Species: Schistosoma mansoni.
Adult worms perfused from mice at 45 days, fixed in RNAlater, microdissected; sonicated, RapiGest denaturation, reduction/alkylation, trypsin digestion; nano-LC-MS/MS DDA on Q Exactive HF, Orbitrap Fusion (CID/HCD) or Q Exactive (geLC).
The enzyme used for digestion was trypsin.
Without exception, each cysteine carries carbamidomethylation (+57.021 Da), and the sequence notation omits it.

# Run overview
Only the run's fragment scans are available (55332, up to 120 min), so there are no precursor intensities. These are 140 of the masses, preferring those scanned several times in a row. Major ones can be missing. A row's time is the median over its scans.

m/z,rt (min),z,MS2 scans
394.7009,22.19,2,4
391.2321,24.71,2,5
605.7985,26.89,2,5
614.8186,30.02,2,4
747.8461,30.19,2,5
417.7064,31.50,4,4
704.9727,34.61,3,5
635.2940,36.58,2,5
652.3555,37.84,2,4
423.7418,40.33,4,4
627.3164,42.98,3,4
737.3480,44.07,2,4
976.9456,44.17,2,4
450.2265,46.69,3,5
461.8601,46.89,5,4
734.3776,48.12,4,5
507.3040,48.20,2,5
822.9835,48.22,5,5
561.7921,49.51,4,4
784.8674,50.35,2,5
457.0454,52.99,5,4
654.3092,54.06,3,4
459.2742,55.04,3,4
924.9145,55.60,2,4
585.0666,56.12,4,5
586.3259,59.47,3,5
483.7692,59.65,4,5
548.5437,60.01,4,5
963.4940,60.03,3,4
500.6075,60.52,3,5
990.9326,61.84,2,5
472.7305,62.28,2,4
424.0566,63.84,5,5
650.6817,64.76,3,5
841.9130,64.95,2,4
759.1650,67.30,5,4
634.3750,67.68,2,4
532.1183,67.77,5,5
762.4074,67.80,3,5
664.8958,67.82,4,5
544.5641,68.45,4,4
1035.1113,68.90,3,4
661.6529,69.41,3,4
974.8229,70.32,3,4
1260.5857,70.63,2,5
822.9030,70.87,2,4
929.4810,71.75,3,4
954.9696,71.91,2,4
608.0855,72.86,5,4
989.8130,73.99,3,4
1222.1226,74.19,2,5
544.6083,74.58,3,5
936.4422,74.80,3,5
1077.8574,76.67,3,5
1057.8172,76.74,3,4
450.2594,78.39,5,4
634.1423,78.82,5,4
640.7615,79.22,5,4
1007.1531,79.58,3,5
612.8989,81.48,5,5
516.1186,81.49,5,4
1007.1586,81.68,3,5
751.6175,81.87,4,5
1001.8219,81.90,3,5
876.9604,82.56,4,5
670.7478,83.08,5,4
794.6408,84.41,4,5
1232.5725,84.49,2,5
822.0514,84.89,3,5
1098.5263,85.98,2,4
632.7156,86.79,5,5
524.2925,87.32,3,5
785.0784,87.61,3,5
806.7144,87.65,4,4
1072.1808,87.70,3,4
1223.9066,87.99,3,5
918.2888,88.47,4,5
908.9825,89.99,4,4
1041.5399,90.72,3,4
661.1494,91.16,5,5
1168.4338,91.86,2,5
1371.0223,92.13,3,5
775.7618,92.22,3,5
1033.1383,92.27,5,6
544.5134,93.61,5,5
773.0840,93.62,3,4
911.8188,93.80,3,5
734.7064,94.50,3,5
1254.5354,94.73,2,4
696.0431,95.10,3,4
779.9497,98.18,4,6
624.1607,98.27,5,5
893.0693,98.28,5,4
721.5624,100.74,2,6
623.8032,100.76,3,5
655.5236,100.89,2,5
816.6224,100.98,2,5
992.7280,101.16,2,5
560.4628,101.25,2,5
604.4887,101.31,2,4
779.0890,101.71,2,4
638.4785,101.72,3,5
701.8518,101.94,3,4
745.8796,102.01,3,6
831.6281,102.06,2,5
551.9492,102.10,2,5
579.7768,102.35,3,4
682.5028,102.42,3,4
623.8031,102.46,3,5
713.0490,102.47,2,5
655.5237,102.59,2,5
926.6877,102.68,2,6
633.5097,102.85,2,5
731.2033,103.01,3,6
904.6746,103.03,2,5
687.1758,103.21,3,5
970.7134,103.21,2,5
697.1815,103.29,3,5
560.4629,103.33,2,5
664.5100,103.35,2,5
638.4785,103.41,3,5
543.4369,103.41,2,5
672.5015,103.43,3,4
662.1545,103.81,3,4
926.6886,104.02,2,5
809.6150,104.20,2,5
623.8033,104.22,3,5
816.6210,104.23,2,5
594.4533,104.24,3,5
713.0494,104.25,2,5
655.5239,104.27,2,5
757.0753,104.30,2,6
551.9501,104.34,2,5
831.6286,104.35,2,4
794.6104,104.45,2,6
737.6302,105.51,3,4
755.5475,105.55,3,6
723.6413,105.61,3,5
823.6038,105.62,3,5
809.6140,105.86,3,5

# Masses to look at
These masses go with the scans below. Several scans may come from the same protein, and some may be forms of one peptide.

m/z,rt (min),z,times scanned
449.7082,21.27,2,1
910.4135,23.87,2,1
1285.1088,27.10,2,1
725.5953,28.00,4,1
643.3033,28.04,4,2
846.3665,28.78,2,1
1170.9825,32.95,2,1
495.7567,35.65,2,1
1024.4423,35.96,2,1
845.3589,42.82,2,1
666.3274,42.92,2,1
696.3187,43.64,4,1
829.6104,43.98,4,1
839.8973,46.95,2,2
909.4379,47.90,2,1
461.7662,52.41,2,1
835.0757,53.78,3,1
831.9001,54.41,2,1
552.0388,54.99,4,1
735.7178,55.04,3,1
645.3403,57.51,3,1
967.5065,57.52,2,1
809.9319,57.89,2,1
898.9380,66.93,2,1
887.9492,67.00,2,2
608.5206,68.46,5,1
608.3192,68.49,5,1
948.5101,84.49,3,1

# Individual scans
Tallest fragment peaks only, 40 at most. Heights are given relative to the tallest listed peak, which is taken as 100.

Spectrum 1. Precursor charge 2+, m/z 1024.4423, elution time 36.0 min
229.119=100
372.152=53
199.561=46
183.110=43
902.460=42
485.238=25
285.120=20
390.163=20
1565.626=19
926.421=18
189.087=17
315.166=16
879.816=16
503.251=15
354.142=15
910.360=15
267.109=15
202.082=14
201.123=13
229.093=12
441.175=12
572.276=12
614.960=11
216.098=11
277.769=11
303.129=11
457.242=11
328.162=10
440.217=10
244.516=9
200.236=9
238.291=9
Interpreted peaks:
189.087 b2
303.129 b3
390.163 b4
503.251 b5
229.119 y2-H2O
285.120 b3-H2O
372.152 b4-H2O
485.238 b5-H2O
572.276 b6-H2O
201.123 SL internal
202.082 NS internal
216.098 TN internal
229.093 NN internal
315.166 NSL internal
328.162 NNV internal
Proposed sequence: STNSLSSSQSSSSSM[+15.9949]NNVEV, 60%
From: Phosphatidate cytidylyltransferase (G4VKI9), if the peptide is right

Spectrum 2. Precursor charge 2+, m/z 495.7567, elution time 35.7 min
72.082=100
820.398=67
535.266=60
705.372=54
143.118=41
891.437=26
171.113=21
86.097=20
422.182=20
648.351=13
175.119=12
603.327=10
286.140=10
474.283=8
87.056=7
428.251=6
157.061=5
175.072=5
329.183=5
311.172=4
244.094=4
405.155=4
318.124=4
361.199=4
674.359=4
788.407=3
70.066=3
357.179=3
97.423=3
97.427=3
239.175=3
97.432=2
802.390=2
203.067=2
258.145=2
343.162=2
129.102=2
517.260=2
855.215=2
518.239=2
Interpreted peaks:
175.119 y1
422.182 y3
535.266 y4
648.351 y5
705.372 y6
820.398 y7
891.437 y8
171.113 b2
286.140 b3
343.162 b4
318.124 y2-NH3
405.155 y3-NH3
517.260 y4-H2O
518.239 y4-NH3
802.390 y7-H2O
143.118 a2
258.145 a3
244.094 ADG internal
357.179 ADGI internal
72.082 imm V
86.097 imm L/I
Proposed sequence: VADGILSCR, 99%
From: 200-kDa GPI-anchored surface glycoprotein (A0A3Q0KCT5)
Probable co-eluting peptide: SDNAEIWR/2 at m/z 495.74, with b2 203.067, y2 361.199, y3 474.283, y4 603.327, y5 674.359, y6 788.407

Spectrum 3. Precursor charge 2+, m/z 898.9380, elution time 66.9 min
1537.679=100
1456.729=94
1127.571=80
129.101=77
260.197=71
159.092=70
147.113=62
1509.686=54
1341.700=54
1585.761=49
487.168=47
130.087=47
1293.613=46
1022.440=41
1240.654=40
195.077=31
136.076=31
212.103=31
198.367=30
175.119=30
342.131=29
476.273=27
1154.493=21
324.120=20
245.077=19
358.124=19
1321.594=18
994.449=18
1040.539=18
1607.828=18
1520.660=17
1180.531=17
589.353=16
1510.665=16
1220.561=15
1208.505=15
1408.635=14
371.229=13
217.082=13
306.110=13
Interpreted peaks: nothing assigned
Proposed sequence: no confident match

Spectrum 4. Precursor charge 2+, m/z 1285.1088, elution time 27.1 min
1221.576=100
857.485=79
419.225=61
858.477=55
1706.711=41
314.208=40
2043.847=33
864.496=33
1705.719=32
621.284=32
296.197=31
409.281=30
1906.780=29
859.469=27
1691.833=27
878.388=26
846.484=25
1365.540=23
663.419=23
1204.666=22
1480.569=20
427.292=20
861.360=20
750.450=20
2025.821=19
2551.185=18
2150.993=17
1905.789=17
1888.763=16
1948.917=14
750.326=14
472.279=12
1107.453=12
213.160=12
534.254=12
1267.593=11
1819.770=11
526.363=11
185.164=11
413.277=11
Interpreted peaks:
419.225 y4
534.254 y5
621.284 y6
750.326 y7
878.388 y8
1107.453 y10
1365.540 y12
1480.569 y13
1705.719 y15
1819.770 y16
1906.780 y17
2043.847 y18
213.160 b2
314.208 b3
427.292 b4
526.363 b5
663.419 b6
750.450 b7
864.496 b8
1204.666 b11
1691.833 b15
1948.917 b17
2150.993 b19
861.360 y8-NH3
1888.763 y17-H2O
2025.821 y18-H2O
296.197 b3-H2O
409.281 b4-H2O
846.484 b8-H2O
185.164 a2
1706.711 y15 13C
Proposed sequence: VITIVHSNPKDEENDQESDGNTK, 99%
From: 200-kDa GPI-anchored surface glycoprotein (A0A3Q0KCT5)

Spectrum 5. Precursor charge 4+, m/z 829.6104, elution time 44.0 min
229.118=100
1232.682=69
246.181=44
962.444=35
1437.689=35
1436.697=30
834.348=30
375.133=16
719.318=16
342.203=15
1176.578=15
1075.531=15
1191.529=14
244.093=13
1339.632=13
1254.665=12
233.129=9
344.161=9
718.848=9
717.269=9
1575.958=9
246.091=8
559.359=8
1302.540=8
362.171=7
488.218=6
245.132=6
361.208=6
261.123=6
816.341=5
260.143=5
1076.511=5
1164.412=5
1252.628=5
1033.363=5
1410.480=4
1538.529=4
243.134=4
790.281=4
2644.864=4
Interpreted peaks:
246.181 y2
361.208 y3
719.318 y6
834.348 y7
962.444 y8
1075.531 y9
1176.578 y10
1339.632 y11
1436.697 y12
718.848 y12(2+)
229.118 b2
342.203 b3
816.341 y7-H2O
233.129 PY-CO internal
243.134 EI internal
244.093 NE internal
245.132 IM internal
246.091 MN internal
260.143 MK internal
261.123 PY internal
344.161 PYT-H2O internal
362.171 PYT internal
375.133 MNE internal
488.218 EIMN internal
1437.689 y12 13C
Proposed sequence: VEIMNEMKSDDDNDDQPYTIKDENDDVK, 90%
From: 200-kDa GPI-anchored surface glycoprotein (A0A3Q0KCT5)

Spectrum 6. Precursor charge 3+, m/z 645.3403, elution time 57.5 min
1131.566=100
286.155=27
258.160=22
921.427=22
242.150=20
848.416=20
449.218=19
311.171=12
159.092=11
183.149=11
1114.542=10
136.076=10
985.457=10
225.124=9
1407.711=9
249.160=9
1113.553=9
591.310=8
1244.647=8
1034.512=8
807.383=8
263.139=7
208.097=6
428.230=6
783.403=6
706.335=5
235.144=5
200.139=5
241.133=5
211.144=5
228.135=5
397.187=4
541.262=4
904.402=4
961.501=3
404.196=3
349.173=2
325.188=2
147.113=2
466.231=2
Interpreted peaks:
147.113 y1
349.173 y3
591.310 y5
706.335 y6
807.383 y7
404.196 y7(2+)
921.427 y8
1034.512 y9
1131.566 y10
1244.647 y11
1407.711 y12
242.150 b2
428.230 b3
904.402 y8-NH3
1113.553 y10-H2O
1114.542 y10-NH3
225.124 b2-NH3
183.149 IP-CO internal
200.139 LN-CO internal
211.144 IP internal
228.135 LN internal
235.144 VY-CO internal
258.160 WV-CO internal
263.139 VY internal
286.155 WV internal
325.188 PLN internal
449.218 WVY internal
541.262 PLNTD internal
136.076 imm Y
159.092 imm W
Proposed sequence: LQWVYIPLNTDNKSDK, 99%
From: 200-kDa GPI-anchored surface glycoprotein (A0A3Q0KCT5)

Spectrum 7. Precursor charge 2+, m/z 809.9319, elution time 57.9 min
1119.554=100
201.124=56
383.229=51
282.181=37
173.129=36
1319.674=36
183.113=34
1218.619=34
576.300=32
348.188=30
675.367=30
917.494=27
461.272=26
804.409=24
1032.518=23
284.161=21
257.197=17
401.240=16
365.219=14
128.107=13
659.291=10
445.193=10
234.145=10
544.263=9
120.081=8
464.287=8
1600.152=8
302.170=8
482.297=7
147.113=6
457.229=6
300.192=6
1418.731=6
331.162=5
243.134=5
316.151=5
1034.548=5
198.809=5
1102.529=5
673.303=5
Interpreted peaks:
147.113 y1
234.145 y2
348.188 y3
461.272 y4
576.300 y5
675.367 y6
804.409 y7
917.494 y8
1032.518 y9
1119.554 y10
1218.619 y11
1319.674 y12
1418.731 y13
201.124 b2
300.192 b3
401.240 b4
331.162 y3-NH3
1102.529 y10-NH3
183.113 b2-H2O
282.181 b3-H2O
383.229 b4-H2O
482.297 b5-H2O
173.129 a2
243.134 LE internal
284.161 TVT-H2O internal
302.170 TVT internal
316.151 SDL internal
445.193 SDLE internal
457.229 DLEV internal
Proposed sequence: VTVTVSDLEVDINSK, 99%
From: 200-kDa GPI-anchored surface glycoprotein (A0A3Q0KCT5)

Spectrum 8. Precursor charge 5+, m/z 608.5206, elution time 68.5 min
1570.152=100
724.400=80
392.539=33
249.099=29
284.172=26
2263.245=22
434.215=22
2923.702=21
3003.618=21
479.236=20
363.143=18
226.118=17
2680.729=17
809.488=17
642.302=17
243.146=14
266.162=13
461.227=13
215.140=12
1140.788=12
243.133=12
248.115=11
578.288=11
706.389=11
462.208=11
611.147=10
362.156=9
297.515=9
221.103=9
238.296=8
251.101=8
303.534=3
Interpreted peaks:
284.172 y2
724.400 y6
479.236 b5
642.302 b6
266.162 y2-H2O
706.389 y6-H2O
248.115 b2-H2O
249.099 b2-NH3
362.156 b4-H2O
363.143 b4-NH3
461.227 b5-H2O
462.208 b5-NH3
Proposed sequence: QHGGVYACFIRPSILELMNKPTELHK, 60%
From: 200-kDa GPI-anchored surface glycoprotein (A0A3Q0KCT5), if the peptide is right

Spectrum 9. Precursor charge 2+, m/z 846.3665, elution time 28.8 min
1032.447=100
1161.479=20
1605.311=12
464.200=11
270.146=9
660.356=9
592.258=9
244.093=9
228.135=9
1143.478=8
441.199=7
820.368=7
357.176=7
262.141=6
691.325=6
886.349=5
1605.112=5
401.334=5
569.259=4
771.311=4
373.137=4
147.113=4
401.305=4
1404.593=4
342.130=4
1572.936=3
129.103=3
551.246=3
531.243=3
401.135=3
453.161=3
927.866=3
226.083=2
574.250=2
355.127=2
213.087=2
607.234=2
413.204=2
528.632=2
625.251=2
Interpreted peaks:
147.113 y1
262.141 y2
464.200 y4
592.258 y5
691.325 y6
820.368 y7
1032.447 y9
1161.479 y10
1404.593 y12
531.243 b5
129.103 y1-H2O
574.250 y5-H2O
1143.478 y10-H2O
270.146 b3-H2O
213.087 PD internal
226.083 NE-H2O internal
228.135 LN internal
244.093 NE internal
342.130 EPD internal
355.127 NEE-H2O internal
357.176 LNE internal
373.137 NEE internal
441.199 PDEV internal
569.259 PDEVQ internal
Proposed sequence: SSLNEEPDEVQSDDK, 99%
From: 200-kDa GPI-anchored surface glycoprotein (A0A3Q0KCT5)

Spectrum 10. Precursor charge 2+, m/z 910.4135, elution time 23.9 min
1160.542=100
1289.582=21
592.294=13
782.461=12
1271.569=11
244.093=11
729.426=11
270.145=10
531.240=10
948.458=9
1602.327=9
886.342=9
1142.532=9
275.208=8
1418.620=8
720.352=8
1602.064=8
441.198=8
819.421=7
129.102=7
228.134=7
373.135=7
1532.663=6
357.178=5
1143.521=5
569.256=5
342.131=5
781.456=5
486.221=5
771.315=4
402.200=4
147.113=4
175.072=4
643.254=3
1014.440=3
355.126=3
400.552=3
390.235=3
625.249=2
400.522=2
Relative to scan 9, the neutral mass is about 128.09 Da heavier. Recurring here: scan 9's b5 and y1. Moved by the same mass: that scan's y2 to 390.235 (y3 here), y4 to 592.294 (y5 here), y5 to 720.352 (y6 here), y6 to 819.421 (y7 here), y7 to 948.458 (y8 here).
Interpreted peaks:
147.113 y1
275.208 y2
390.235 y3
592.294 y5
720.352 y6
819.421 y7
948.458 y8
1160.542 y10
1289.582 y11
1418.620 y12
1532.663 y13
175.072 b2
402.200 b4
531.240 b5
129.102 y1-H2O
1142.532 y10-H2O
1143.521 y10-NH3
1271.569 y11-H2O
270.145 b3-H2O
643.254 b6-NH3
228.134 LN internal
244.093 NE internal
342.131 EPD internal
355.126 NEE-H2O internal
357.178 LNE internal
373.135 NEE internal
441.198 PDEV internal
486.221 LNEE internal
569.256 PDEVQ internal
Proposed sequence: SSLNEEPDEVQSDDKK, 99%
From: 200-kDa GPI-anchored surface glycoprotein (A0A3Q0KCT5)

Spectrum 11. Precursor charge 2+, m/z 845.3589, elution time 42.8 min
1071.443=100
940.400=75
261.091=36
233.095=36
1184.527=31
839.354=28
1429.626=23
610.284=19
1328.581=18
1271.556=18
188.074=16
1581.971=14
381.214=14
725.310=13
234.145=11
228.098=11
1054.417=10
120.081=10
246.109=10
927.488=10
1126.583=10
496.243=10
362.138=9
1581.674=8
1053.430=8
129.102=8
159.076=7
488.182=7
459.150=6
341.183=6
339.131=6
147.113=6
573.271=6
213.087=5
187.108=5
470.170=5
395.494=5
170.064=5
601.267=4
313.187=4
Interpreted peaks:
147.113 y1
234.145 y2
381.214 y3
496.243 y4
610.284 y5
725.310 y6
839.354 y7
940.400 y8
1071.443 y9
1184.527 y10
1271.556 y11
1328.581 y12
1429.626 y13
261.091 b2
362.138 b3
129.102 y1-H2O
1053.430 y9-H2O
1054.417 y9-NH3
488.182 b5-H2O
601.267 b6-H2O
233.095 a2
159.076 TG internal
228.098 TGS-H2O internal
246.109 TGS internal
459.150 NDND internal
120.081 imm F
Proposed sequence: METGSIMTNDNDFSK, 99%
From: 200-kDa GPI-anchored surface glycoprotein (A0A3Q0KCT5)

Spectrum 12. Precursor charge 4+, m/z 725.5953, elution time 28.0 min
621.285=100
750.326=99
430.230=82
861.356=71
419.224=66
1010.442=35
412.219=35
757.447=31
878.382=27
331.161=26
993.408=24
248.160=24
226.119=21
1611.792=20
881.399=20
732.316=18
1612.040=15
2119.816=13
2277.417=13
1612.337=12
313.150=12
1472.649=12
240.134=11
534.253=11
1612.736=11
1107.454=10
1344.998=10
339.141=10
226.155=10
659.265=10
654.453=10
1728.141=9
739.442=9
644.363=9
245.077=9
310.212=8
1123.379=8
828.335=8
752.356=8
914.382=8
Against scan 4, this peptide measures about 330.15 Da heavier. Recurring here: that scan's y4, y5, y6, y7, y8 and y10. Shifted by that mass: scan 4's b3 to 644.363 (b6 here), b4 to 757.447 (b7 here).
Interpreted peaks:
248.160 y2
419.224 y4
534.253 y5
621.285 y6
750.326 y7
878.382 y8
993.408 y9
1107.454 y10
331.161 b3
430.230 b4
644.363 b6
757.447 b7
732.316 y7-H2O
861.356 y8-NH3
313.150 b3-H2O
412.219 b4-H2O
739.442 b7-H2O
226.155 PK internal
245.077 DE internal
339.141 HSN internal
Proposed sequence: SDKVITIVHSNPKDEENDQESDGNTK, 90%
From: 200-kDa GPI-anchored surface glycoprotein (A0A3Q0KCT5)

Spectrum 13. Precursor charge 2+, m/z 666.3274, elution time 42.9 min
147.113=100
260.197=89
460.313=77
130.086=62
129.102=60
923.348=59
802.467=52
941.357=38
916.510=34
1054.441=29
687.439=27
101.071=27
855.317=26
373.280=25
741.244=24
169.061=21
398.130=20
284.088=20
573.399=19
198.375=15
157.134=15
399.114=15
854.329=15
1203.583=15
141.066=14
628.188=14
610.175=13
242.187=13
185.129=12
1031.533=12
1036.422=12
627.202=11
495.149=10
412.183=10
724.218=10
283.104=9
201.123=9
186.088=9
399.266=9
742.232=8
Interpreted peaks:
147.113 y1
260.197 y2
373.280 y3
460.313 y4
573.399 y5
687.439 y6
802.467 y7
916.510 y8
1031.533 y9
1203.583 y11
186.088 b2
129.102 y1-H2O
130.086 y1-NH3
242.187 y2-H2O
169.061 b2-NH3
283.104 b3-H2O
284.088 b3-NH3
398.130 b4-H2O
399.114 b4-NH3
627.202 b6-H2O
628.188 b6-NH3
741.244 b7-H2O
742.232 b7-NH3
854.329 b8-H2O
855.317 b8-NH3
941.357 b9-H2O
1054.441 b10-H2O
101.071 a1
201.123 LS internal
Proposed sequence: QGDDNDNLSILK, 99%
From: 200-kDa GPI-anchored surface glycoprotein (A0A3Q0KCT5)

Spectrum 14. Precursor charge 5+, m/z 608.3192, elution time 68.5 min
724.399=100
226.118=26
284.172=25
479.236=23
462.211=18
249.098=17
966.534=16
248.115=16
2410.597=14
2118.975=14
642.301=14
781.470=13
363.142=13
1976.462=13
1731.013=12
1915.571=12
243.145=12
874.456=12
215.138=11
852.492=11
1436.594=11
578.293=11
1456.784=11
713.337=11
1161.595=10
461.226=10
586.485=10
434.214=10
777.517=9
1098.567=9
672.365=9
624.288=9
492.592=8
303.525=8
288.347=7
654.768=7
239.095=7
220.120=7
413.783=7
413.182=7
Interpreted peaks:
284.172 y2
724.399 y6
852.492 y7
966.534 y8
249.098 b2
363.142 b4
462.211 b5
434.214 a5
578.293 PTELH internal
Proposed sequence: [-17.0265]-QHGGVYACFIRPSILELM[+15.9949]NKPTELHK, 90%
From: 200-kDa GPI-anchored surface glycoprotein (A0A3Q0KCT5)

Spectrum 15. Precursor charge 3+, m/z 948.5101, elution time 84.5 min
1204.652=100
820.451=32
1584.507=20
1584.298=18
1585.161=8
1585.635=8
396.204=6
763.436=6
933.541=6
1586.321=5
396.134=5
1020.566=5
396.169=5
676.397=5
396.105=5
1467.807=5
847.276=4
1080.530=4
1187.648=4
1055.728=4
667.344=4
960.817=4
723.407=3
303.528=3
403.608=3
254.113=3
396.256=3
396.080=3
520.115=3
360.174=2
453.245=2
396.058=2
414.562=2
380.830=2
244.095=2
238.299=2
Interpreted peaks:
676.397 y6
763.436 y7
820.451 y8
933.541 y9
1020.566 y10
1204.652 y12
244.095 NE internal
453.245 LPNQ internal
667.344 PNQLVD internal
Proposed sequence: GLLPNQLVDAVNEYLPSSLGSSSTIIR, 60%
From: Phosphatidate cytidylyltransferase (G4VKI9), if the peptide is right

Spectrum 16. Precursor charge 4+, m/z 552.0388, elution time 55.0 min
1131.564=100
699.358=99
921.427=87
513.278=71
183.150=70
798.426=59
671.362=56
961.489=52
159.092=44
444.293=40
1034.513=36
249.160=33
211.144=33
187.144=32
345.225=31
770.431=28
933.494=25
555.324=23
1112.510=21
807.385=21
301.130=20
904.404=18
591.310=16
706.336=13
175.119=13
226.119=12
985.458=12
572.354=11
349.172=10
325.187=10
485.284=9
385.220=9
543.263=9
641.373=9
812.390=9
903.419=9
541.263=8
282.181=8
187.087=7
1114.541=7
Compared with scan 6, the neutral mass is about 271.13 Da heavier. The peaks in common include that scan's y3, y5, y6, y7, y8, y9 and y10. Moved by the same mass: scan 6's b2 to 513.278 (b4 here), b3 to 699.358 (b5 here).
Interpreted peaks:
349.172 y3
591.310 y5
706.336 y6
807.385 y7
921.427 y8
1034.513 y9
1131.564 y10
385.220 b3
513.278 b4
699.358 b5
798.426 b6
961.489 b7
903.419 y8-H2O
904.404 y8-NH3
1114.541 y10-NH3
485.284 a4
671.362 a5
770.431 a6
933.494 a7
183.150 IP-CO internal
211.144 IP internal
325.187 PLN internal
541.263 PLNTD internal
159.092 imm W
Proposed sequence: DRLQWVYIPLNTDNKSDK, 99%
From: 200-kDa GPI-anchored surface glycoprotein (A0A3Q0KCT5)
Probable co-eluting peptide: YHDDIRPTNPPNFLKPLAPQVGLR/5 at m/z 552.50, with y1 175.119, b2 301.130, y3 345.225, y4 444.293, y5 572.354, b9 1112.510

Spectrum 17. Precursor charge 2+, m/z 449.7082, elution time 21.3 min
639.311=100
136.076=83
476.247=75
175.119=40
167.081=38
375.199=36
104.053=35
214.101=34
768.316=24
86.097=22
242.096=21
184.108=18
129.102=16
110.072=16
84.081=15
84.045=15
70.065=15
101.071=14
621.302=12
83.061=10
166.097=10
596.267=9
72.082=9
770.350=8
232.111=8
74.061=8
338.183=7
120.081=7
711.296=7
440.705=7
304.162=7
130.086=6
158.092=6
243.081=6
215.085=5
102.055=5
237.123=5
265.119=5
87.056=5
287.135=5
Interpreted peaks:
175.119 y1
304.162 y2
375.199 y3
476.247 y4
639.311 y5
770.350 y6
158.092 y1-NH3
287.135 y2-NH3
621.302 y5-H2O
242.096 b2-H2O
243.081 b2-NH3
101.071 a1
232.111 a2
440.705 precursor-H2O(2+)
237.123 YT-CO internal
265.119 YT internal
74.061 imm T
84.045 imm E-H2O
102.055 imm E
104.053 imm M
136.076 imm Y
Proposed sequence: QMYTAER, 99%
From: 200-kDa GPI-anchored surface glycoprotein (A0A3Q0KCT5)

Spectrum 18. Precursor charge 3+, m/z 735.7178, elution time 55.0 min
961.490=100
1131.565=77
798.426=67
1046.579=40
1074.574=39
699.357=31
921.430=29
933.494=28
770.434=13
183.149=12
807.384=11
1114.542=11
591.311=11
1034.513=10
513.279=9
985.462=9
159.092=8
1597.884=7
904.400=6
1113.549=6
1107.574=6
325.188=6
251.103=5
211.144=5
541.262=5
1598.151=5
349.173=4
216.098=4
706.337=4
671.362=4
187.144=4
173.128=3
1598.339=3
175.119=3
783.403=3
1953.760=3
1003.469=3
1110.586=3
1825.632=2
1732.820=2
The same neutral mass as scan 16, at another charge and at about the same time. The peaks in common include that scan's b7, y3, y5, y6, y7, y8, y9 and y10.
Interpreted peaks:
349.173 y3
591.311 y5
706.337 y6
807.384 y7
921.430 y8
1034.513 y9
1131.565 y10
513.279 b4
699.357 b5
798.426 b6
961.490 b7
1074.574 b8
904.400 y8-NH3
1113.549 y10-H2O
1114.542 y10-NH3
671.362 a5
770.434 a6
933.494 a7
1046.579 a8
183.149 IP-CO internal
211.144 IP internal
216.098 NT internal
325.188 PLN internal
541.262 PLNTD internal
159.092 imm W
Proposed sequence: DRLQWVYIPLNTDNKSDK, 99%
From: 200-kDa GPI-anchored surface glycoprotein (A0A3Q0KCT5)

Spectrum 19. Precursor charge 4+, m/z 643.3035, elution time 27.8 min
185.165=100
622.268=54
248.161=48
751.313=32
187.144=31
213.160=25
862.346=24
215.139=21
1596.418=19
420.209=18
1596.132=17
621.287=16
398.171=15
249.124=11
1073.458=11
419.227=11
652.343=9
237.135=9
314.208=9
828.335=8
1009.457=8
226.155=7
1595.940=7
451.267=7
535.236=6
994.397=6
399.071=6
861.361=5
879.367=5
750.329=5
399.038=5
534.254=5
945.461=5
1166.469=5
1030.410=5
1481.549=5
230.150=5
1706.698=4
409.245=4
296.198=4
Against scan 4, the neutral mass is about 0.98 Da heavier. The peaks in common include scan 4's b2 and b3. Shifted by that mass: scan 4's y4 to 420.209, y5 to 535.236, y6 to 622.268, y7 to 751.313, y8 to 879.367.
Interpreted peaks:
248.161 y2
420.209 y4
535.236 y5
622.268 y6
751.313 y7
879.367 y8
994.397 y9
1481.549 y13
1706.698 y15
213.160 b2
314.208 b3
230.150 y2-H2O
861.361 y8-H2O
862.346 y8-NH3
296.198 b3-H2O
185.165 a2
187.144 IT-CO internal
215.139 IT internal
226.155 PK internal
237.135 VH internal
451.267 TIVH internal
Proposed sequence: VITIVHSNPKDEENDQESDGN[+0.9840]TK, 98%
From: 200-kDa GPI-anchored surface glycoprotein (A0A3Q0KCT5)

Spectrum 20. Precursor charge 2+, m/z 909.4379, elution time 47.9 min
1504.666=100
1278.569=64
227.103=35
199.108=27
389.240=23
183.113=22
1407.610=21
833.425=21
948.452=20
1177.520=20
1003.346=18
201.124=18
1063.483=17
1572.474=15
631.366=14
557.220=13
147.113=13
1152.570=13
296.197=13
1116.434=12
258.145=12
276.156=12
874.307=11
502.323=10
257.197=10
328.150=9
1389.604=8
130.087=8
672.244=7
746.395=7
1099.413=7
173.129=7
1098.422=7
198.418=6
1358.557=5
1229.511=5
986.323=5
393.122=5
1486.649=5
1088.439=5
Interpreted peaks:
147.113 y1
276.156 y2
389.240 y3
502.323 y4
631.366 y5
746.395 y6
833.425 y7
948.452 y8
1063.483 y9
1177.520 y10
1278.569 y11
1407.610 y12
1504.666 y13
201.124 b2
130.087 y1-NH3
258.145 y2-H2O
1389.604 y12-H2O
1486.649 y13-H2O
183.113 b2-H2O
296.197 b3-H2O
173.129 a2
199.108 PE-CO internal
227.103 PE internal
328.150 PET internal
557.220 PETND internal
672.244 PETNDD internal
Proposed sequence: VTIPETNDDSDEILEK, 99%
From: 200-kDa GPI-anchored surface glycoprotein (A0A3Q0KCT5)

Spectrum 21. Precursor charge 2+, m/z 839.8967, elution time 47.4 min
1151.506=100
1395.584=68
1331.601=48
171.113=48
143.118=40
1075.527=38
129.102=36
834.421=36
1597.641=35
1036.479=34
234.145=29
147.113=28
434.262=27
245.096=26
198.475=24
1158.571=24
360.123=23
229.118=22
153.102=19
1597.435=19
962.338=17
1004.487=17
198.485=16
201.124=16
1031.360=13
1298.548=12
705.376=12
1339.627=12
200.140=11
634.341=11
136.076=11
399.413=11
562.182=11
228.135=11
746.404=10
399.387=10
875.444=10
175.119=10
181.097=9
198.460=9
Interpreted peaks:
147.113 y1
234.145 y2
434.262 y4
634.341 y6
705.376 y7
834.421 y8
1036.479 y10
1151.506 y11
1298.548 y12
1395.584 y13
171.113 b2
129.102 y1-H2O
1331.601 y13-CH4SO
153.102 b2-H2O
143.118 a2
201.124 SL internal
245.096 PM[+15.9949] internal
360.123 PM[+15.9949]D internal
562.182 PM[+15.9949]DSD internal
Proposed sequence: GILPM[+15.9949]DSDEAAESLSK, 99%
From: 200-kDa GPI-anchored surface glycoprotein (A0A3Q0KCT5)

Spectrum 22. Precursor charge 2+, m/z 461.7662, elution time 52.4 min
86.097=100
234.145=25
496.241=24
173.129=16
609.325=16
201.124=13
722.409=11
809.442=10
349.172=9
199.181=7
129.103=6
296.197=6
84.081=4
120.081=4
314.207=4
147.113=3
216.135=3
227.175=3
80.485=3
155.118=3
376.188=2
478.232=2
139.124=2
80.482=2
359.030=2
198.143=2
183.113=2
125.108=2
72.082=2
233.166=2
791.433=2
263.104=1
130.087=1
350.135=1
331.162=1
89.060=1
Interpreted peaks:
147.113 y1
234.145 y2
349.172 y3
496.241 y4
609.325 y5
722.409 y6
809.442 y7
201.124 b2
314.207 b3
129.103 y1-H2O
130.087 y1-NH3
216.135 y2-H2O
331.162 y3-H2O
478.232 y4-H2O
791.433 y7-H2O
183.113 b2-H2O
296.197 b3-H2O
173.129 a2
199.181 LI-CO internal
227.175 LI internal
263.104 FD internal
350.135 FDS internal
376.188 IFD internal
84.081 imm K-NH3
86.097 imm L/I
120.081 imm F
Proposed sequence: LSLIFDSK, 99%
From: 200-kDa GPI-anchored surface glycoprotein (A0A3Q0KCT5)

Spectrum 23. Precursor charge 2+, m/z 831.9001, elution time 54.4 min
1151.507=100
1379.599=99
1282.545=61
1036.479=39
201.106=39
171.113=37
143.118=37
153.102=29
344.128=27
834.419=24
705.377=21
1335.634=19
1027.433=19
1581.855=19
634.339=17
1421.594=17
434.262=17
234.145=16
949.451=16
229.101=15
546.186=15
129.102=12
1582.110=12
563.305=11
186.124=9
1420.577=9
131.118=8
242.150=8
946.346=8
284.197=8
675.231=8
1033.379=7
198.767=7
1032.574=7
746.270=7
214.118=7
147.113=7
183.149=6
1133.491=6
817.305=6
Relative to scan 21, the neutral mass is about 15.99 Da lighter. Recurring here: scan 21's y1, y2, y4, y6, y7, y8, y10 and y11. Moved by the same mass: scan 21's y12 to 1282.545, y13 to 1379.599.
Interpreted peaks:
147.113 y1
234.145 y2
434.262 y4
563.305 y5
634.339 y6
705.377 y7
834.419 y8
949.451 y9
1036.479 y10
1151.507 y11
1282.545 y12
1379.599 y13
171.113 b2
284.197 b3
129.102 y1-H2O
1133.491 y11-H2O
153.102 b2-H2O
143.118 a2
201.106 PM-CO internal
229.101 PM internal
344.128 PMD internal
546.186 PMDSD internal
675.231 PMDSDE internal
Proposed sequence: GILPMDSDEAAESLSK, 99%
From: 200-kDa GPI-anchored surface glycoprotein (A0A3Q0KCT5)

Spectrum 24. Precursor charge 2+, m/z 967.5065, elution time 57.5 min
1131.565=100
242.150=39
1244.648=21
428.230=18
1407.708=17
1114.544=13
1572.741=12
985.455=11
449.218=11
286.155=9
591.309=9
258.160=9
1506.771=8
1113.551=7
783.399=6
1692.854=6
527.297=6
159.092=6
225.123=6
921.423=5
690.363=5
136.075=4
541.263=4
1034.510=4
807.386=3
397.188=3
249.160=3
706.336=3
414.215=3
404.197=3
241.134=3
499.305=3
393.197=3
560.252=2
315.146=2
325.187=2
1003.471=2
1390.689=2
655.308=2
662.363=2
Same neutral mass as scan 6, at another charge and at about the same time. The peaks in common include that scan's y5, y6, y7, y8, y9, y10, y11 and y12.
Interpreted peaks:
591.309 y5
706.336 y6
807.386 y7
921.423 y8
1034.510 y9
1131.565 y10
1244.648 y11
1407.708 y12
1506.771 y13
1692.854 y14
242.150 b2
428.230 b3
527.297 b4
690.363 b5
1113.551 y10-H2O
1114.544 y10-NH3
1390.689 y12-NH3
225.123 b2-NH3
499.305 a4
662.363 a5
258.160 WV-CO internal
286.155 WV internal
315.146 QW internal
325.187 PLN internal
414.215 QWV internal
449.218 WVY internal
541.263 PLNTD internal
655.308 PLNTDN internal
136.075 imm Y
159.092 imm W
Proposed sequence: LQWVYIPLNTDNKSDK, 99%
From: 200-kDa GPI-anchored surface glycoprotein (A0A3Q0KCT5)

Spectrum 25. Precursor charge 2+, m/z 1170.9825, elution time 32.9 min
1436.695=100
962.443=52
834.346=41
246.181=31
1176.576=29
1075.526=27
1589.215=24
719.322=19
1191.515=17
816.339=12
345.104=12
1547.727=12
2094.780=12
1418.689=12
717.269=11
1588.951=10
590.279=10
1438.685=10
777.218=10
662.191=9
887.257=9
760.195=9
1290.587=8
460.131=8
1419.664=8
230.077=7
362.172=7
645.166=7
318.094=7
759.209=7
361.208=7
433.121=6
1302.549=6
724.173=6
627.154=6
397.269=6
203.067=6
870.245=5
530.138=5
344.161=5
Relative to scan 5, the neutral mass is about 974.46 Da lighter. Recurring here: scan 5's y2, y3, y6, y7, y8, y9, y10 and y12.
Interpreted peaks:
246.181 y2
361.208 y3
590.279 y5
719.322 y6
834.346 y7
962.443 y8
1075.526 y9
1176.576 y10
1436.695 y12
203.067 b2
318.094 b3
433.121 b4
662.191 b6
777.218 b7
816.339 y7-H2O
1418.689 y12-H2O
1419.664 y12-NH3
1547.727 y13-NH3
530.138 b5-NH3
645.166 b6-NH3
759.209 b7-H2O
760.195 b7-NH3
887.257 b8-H2O
230.077 DN internal
344.161 PYT-H2O internal
345.104 DDN internal
362.172 PYT internal
460.131 DDDN internal
Proposed sequence: SDDDNDDQPYTIKDENDDVK, 99%
From: 200-kDa GPI-anchored surface glycoprotein (A0A3Q0KCT5)

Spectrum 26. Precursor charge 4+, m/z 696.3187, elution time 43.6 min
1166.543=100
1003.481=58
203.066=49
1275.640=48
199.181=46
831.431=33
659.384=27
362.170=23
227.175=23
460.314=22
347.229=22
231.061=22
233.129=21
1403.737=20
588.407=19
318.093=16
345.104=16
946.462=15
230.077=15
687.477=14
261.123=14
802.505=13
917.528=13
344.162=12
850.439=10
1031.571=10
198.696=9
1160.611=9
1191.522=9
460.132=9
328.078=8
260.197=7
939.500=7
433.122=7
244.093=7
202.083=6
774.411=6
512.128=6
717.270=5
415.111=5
Against scan 25, this peptide measures about 441.30 Da heavier. The peaks in common include that scan's b2, b3 and b4. Moved by the same mass: scan 25's y2 to 687.477 (y6 here), y3 to 802.505 (y7 here), y5 to 1031.571 (y9 here), y6 to 1160.611 (y10 here), y7 to 1275.640 (y11 here).
Interpreted peaks:
260.197 y2
347.229 y3
460.314 y4
588.407 y5
687.477 y6
802.505 y7
917.528 y8
1031.571 y9
1160.611 y10
1275.640 y11
1403.737 y12
939.500 y16(2+)
203.066 b2
318.093 b3
433.122 b4
415.111 b4-H2O
344.162 PYT-H2O internal
345.104 DDN internal
362.170 PYT internal
460.132 DDDN internal
Proposed sequence: SDDDNDDQPYTIKDENDDVKLSIK, 99%
From: 200-kDa GPI-anchored surface glycoprotein (A0A3Q0KCT5)

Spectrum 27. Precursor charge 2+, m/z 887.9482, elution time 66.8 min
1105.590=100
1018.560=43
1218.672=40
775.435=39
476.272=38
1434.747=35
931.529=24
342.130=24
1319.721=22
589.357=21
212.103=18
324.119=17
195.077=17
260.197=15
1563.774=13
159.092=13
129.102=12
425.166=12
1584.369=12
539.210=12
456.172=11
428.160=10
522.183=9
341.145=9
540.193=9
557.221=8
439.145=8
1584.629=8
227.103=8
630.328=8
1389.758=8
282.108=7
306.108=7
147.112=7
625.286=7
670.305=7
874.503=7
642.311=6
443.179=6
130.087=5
Interpreted peaks:
147.112 y1
260.197 y2
476.272 y4
589.357 y5
775.435 y6
874.503 y7
931.529 y8
1018.560 y9
1105.590 y10
1218.672 y11
1319.721 y12
1434.747 y13
212.103 b2
341.145 b3
456.172 b4
557.221 b5
670.305 b6
129.102 y1-H2O
130.087 y1-NH3
195.077 b2-NH3
324.119 b3-NH3
439.145 b4-NH3
539.210 b5-H2O
540.193 b5-NH3
642.311 a6
227.103 PE internal
342.130 PED internal
443.179 PEDT internal
159.092 imm W
Proposed sequence: NPEDTLSSGVWLSELK, 99%
From: 200-kDa GPI-anchored surface glycoprotein (A0A3Q0KCT5)

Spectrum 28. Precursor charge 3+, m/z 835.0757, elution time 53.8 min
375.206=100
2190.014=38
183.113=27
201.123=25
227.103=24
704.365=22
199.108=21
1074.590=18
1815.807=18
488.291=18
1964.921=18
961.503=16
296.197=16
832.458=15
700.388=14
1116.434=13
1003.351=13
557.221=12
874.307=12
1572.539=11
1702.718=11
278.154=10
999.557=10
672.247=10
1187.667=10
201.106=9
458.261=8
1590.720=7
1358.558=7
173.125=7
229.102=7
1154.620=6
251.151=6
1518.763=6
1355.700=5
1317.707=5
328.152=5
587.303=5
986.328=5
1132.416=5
Relative to scan 20, this peptide measures about 685.34 Da heavier. The peaks in common include that scan's b2. Moved by the same mass: that scan's y1 to 832.458 (y7 here), y2 to 961.503 (y8 here), y3 to 1074.590 (y9 here), y4 to 1187.667 (y10 here), y7 to 1518.763 (y13 here).
Interpreted peaks:
278.154 y2
375.206 y3
488.291 y4
704.365 y6
832.458 y7
961.503 y8
1074.590 y9
1187.667 y10
1518.763 y13
2190.014 y19
201.123 b2
183.113 b2-H2O
296.197 b3-H2O
199.108 PE-CO internal
201.106 PM-CO internal
227.103 PE internal
229.102 PM internal
328.152 PET internal
458.261 LEKS internal
557.221 PETND internal
672.247 PETNDD internal
Proposed sequence: VTIPETNDDSDEILEKSEIPMK, 99%
From: 200-kDa GPI-anchored surface glycoprotein (A0A3Q0KCT5)

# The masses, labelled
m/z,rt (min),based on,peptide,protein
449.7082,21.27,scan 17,QMYTAER,200-kDa GPI-anchored surface glycoprotein (A0A3Q0KCT5)
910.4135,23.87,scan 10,SSLNEEPDEVQSDDKK,200-kDa GPI-anchored surface glycoprotein (A0A3Q0KCT5)
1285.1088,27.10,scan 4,VITIVHSNPKDEENDQESDGNTK,200-kDa GPI-anchored surface glycoprotein (A0A3Q0KCT5)
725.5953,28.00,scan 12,SDKVITIVHSNPKDEENDQESDGNTK,200-kDa GPI-anchored surface glycoprotein (A0A3Q0KCT5)
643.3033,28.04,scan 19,VITIVHSNPKDEENDQESDGN[+0.9840]TK,200-kDa GPI-anchored surface glycoprotein (A0A3Q0KCT5)
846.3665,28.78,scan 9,SSLNEEPDEVQSDDK,200-kDa GPI-anchored surface glycoprotein (A0A3Q0KCT5)
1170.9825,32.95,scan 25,SDDDNDDQPYTIKDENDDVK,200-kDa GPI-anchored surface glycoprotein (A0A3Q0KCT5)
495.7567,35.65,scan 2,VADGILSCR,200-kDa GPI-anchored surface glycoprotein (A0A3Q0KCT5)
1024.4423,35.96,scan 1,STNSLSSSQSSSSSM[+15.9949]NNVEV (uncertain),"Phosphatidate cytidylyltransferase (G4VKI9), if the peptide is right"
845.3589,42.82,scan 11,METGSIMTNDNDFSK,200-kDa GPI-anchored surface glycoprotein (A0A3Q0KCT5)
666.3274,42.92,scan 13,QGDDNDNLSILK,200-kDa GPI-anchored surface glycoprotein (A0A3Q0KCT5)
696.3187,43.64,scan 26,SDDDNDDQPYTIKDENDDVKLSIK,200-kDa GPI-anchored surface glycoprotein (A0A3Q0KCT5)
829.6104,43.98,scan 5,VEIMNEMKSDDDNDDQPYTIKDENDDVK,200-kDa GPI-anchored surface glycoprotein (A0A3Q0KCT5)
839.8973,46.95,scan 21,GILPM[+15.9949]DSDEAAESLSK,200-kDa GPI-anchored surface glycoprotein (A0A3Q0KCT5)
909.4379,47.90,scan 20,VTIPETNDDSDEILEK,200-kDa GPI-anchored surface glycoprotein (A0A3Q0KCT5)
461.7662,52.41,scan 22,LSLIFDSK,200-kDa GPI-anchored surface glycoprotein (A0A3Q0KCT5)
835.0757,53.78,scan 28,VTIPETNDDSDEILEKSEIPMK,200-kDa GPI-anchored surface glycoprotein (A0A3Q0KCT5)
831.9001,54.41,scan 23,GILPMDSDEAAESLSK,200-kDa GPI-anchored surface glycoprotein (A0A3Q0KCT5)
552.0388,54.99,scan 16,DRLQWVYIPLNTDNKSDK,200-kDa GPI-anchored surface glycoprotein (A0A3Q0KCT5)
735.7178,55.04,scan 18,DRLQWVYIPLNTDNKSDK,200-kDa GPI-anchored surface glycoprotein (A0A3Q0KCT5)
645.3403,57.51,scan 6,LQWVYIPLNTDNKSDK,200-kDa GPI-anchored surface glycoprotein (A0A3Q0KCT5)
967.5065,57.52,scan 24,LQWVYIPLNTDNKSDK,200-kDa GPI-anchored surface glycoprotein (A0A3Q0KCT5)
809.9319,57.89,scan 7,VTVTVSDLEVDINSK,200-kDa GPI-anchored surface glycoprotein (A0A3Q0KCT5)
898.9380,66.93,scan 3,not assigned,-
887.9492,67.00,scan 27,NPEDTLSSGVWLSELK,200-kDa GPI-anchored surface glycoprotein (A0A3Q0KCT5)
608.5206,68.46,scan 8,QHGGVYACFIRPSILELMNKPTELHK (uncertain),"200-kDa GPI-anchored surface glycoprotein (A0A3Q0KCT5), if the peptide is right"
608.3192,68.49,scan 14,[-17.0265]-QHGGVYACFIRPSILELM[+15.9949]NKPTELHK,200-kDa GPI-anchored surface glycoprotein (A0A3Q0KCT5)
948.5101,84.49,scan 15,GLLPNQLVDAVNEYLPSSLGSSSTIIR (uncertain),"Phosphatidate cytidylyltransferase (G4VKI9), if the peptide is right"

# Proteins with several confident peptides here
- Scans 2, 4, 5, 6, 7, 9, 10, 11, 12, 13, 14, 16, 17, 18, 19, 20, 21, 22, 23, 24, 25, 26, 27 and 28: 20 peptides of 200-kDa GPI-anchored surface glycoprotein (A0A3Q0KCT5). These scans cover residues 1167-1207, 1237-1268, 1365-1380, 1407-1421, 1461-1501, 1549-1563, 1568-1576, 1582-1619 and 1626-1653 of its 1679 residues. Scan 8 may belong here too.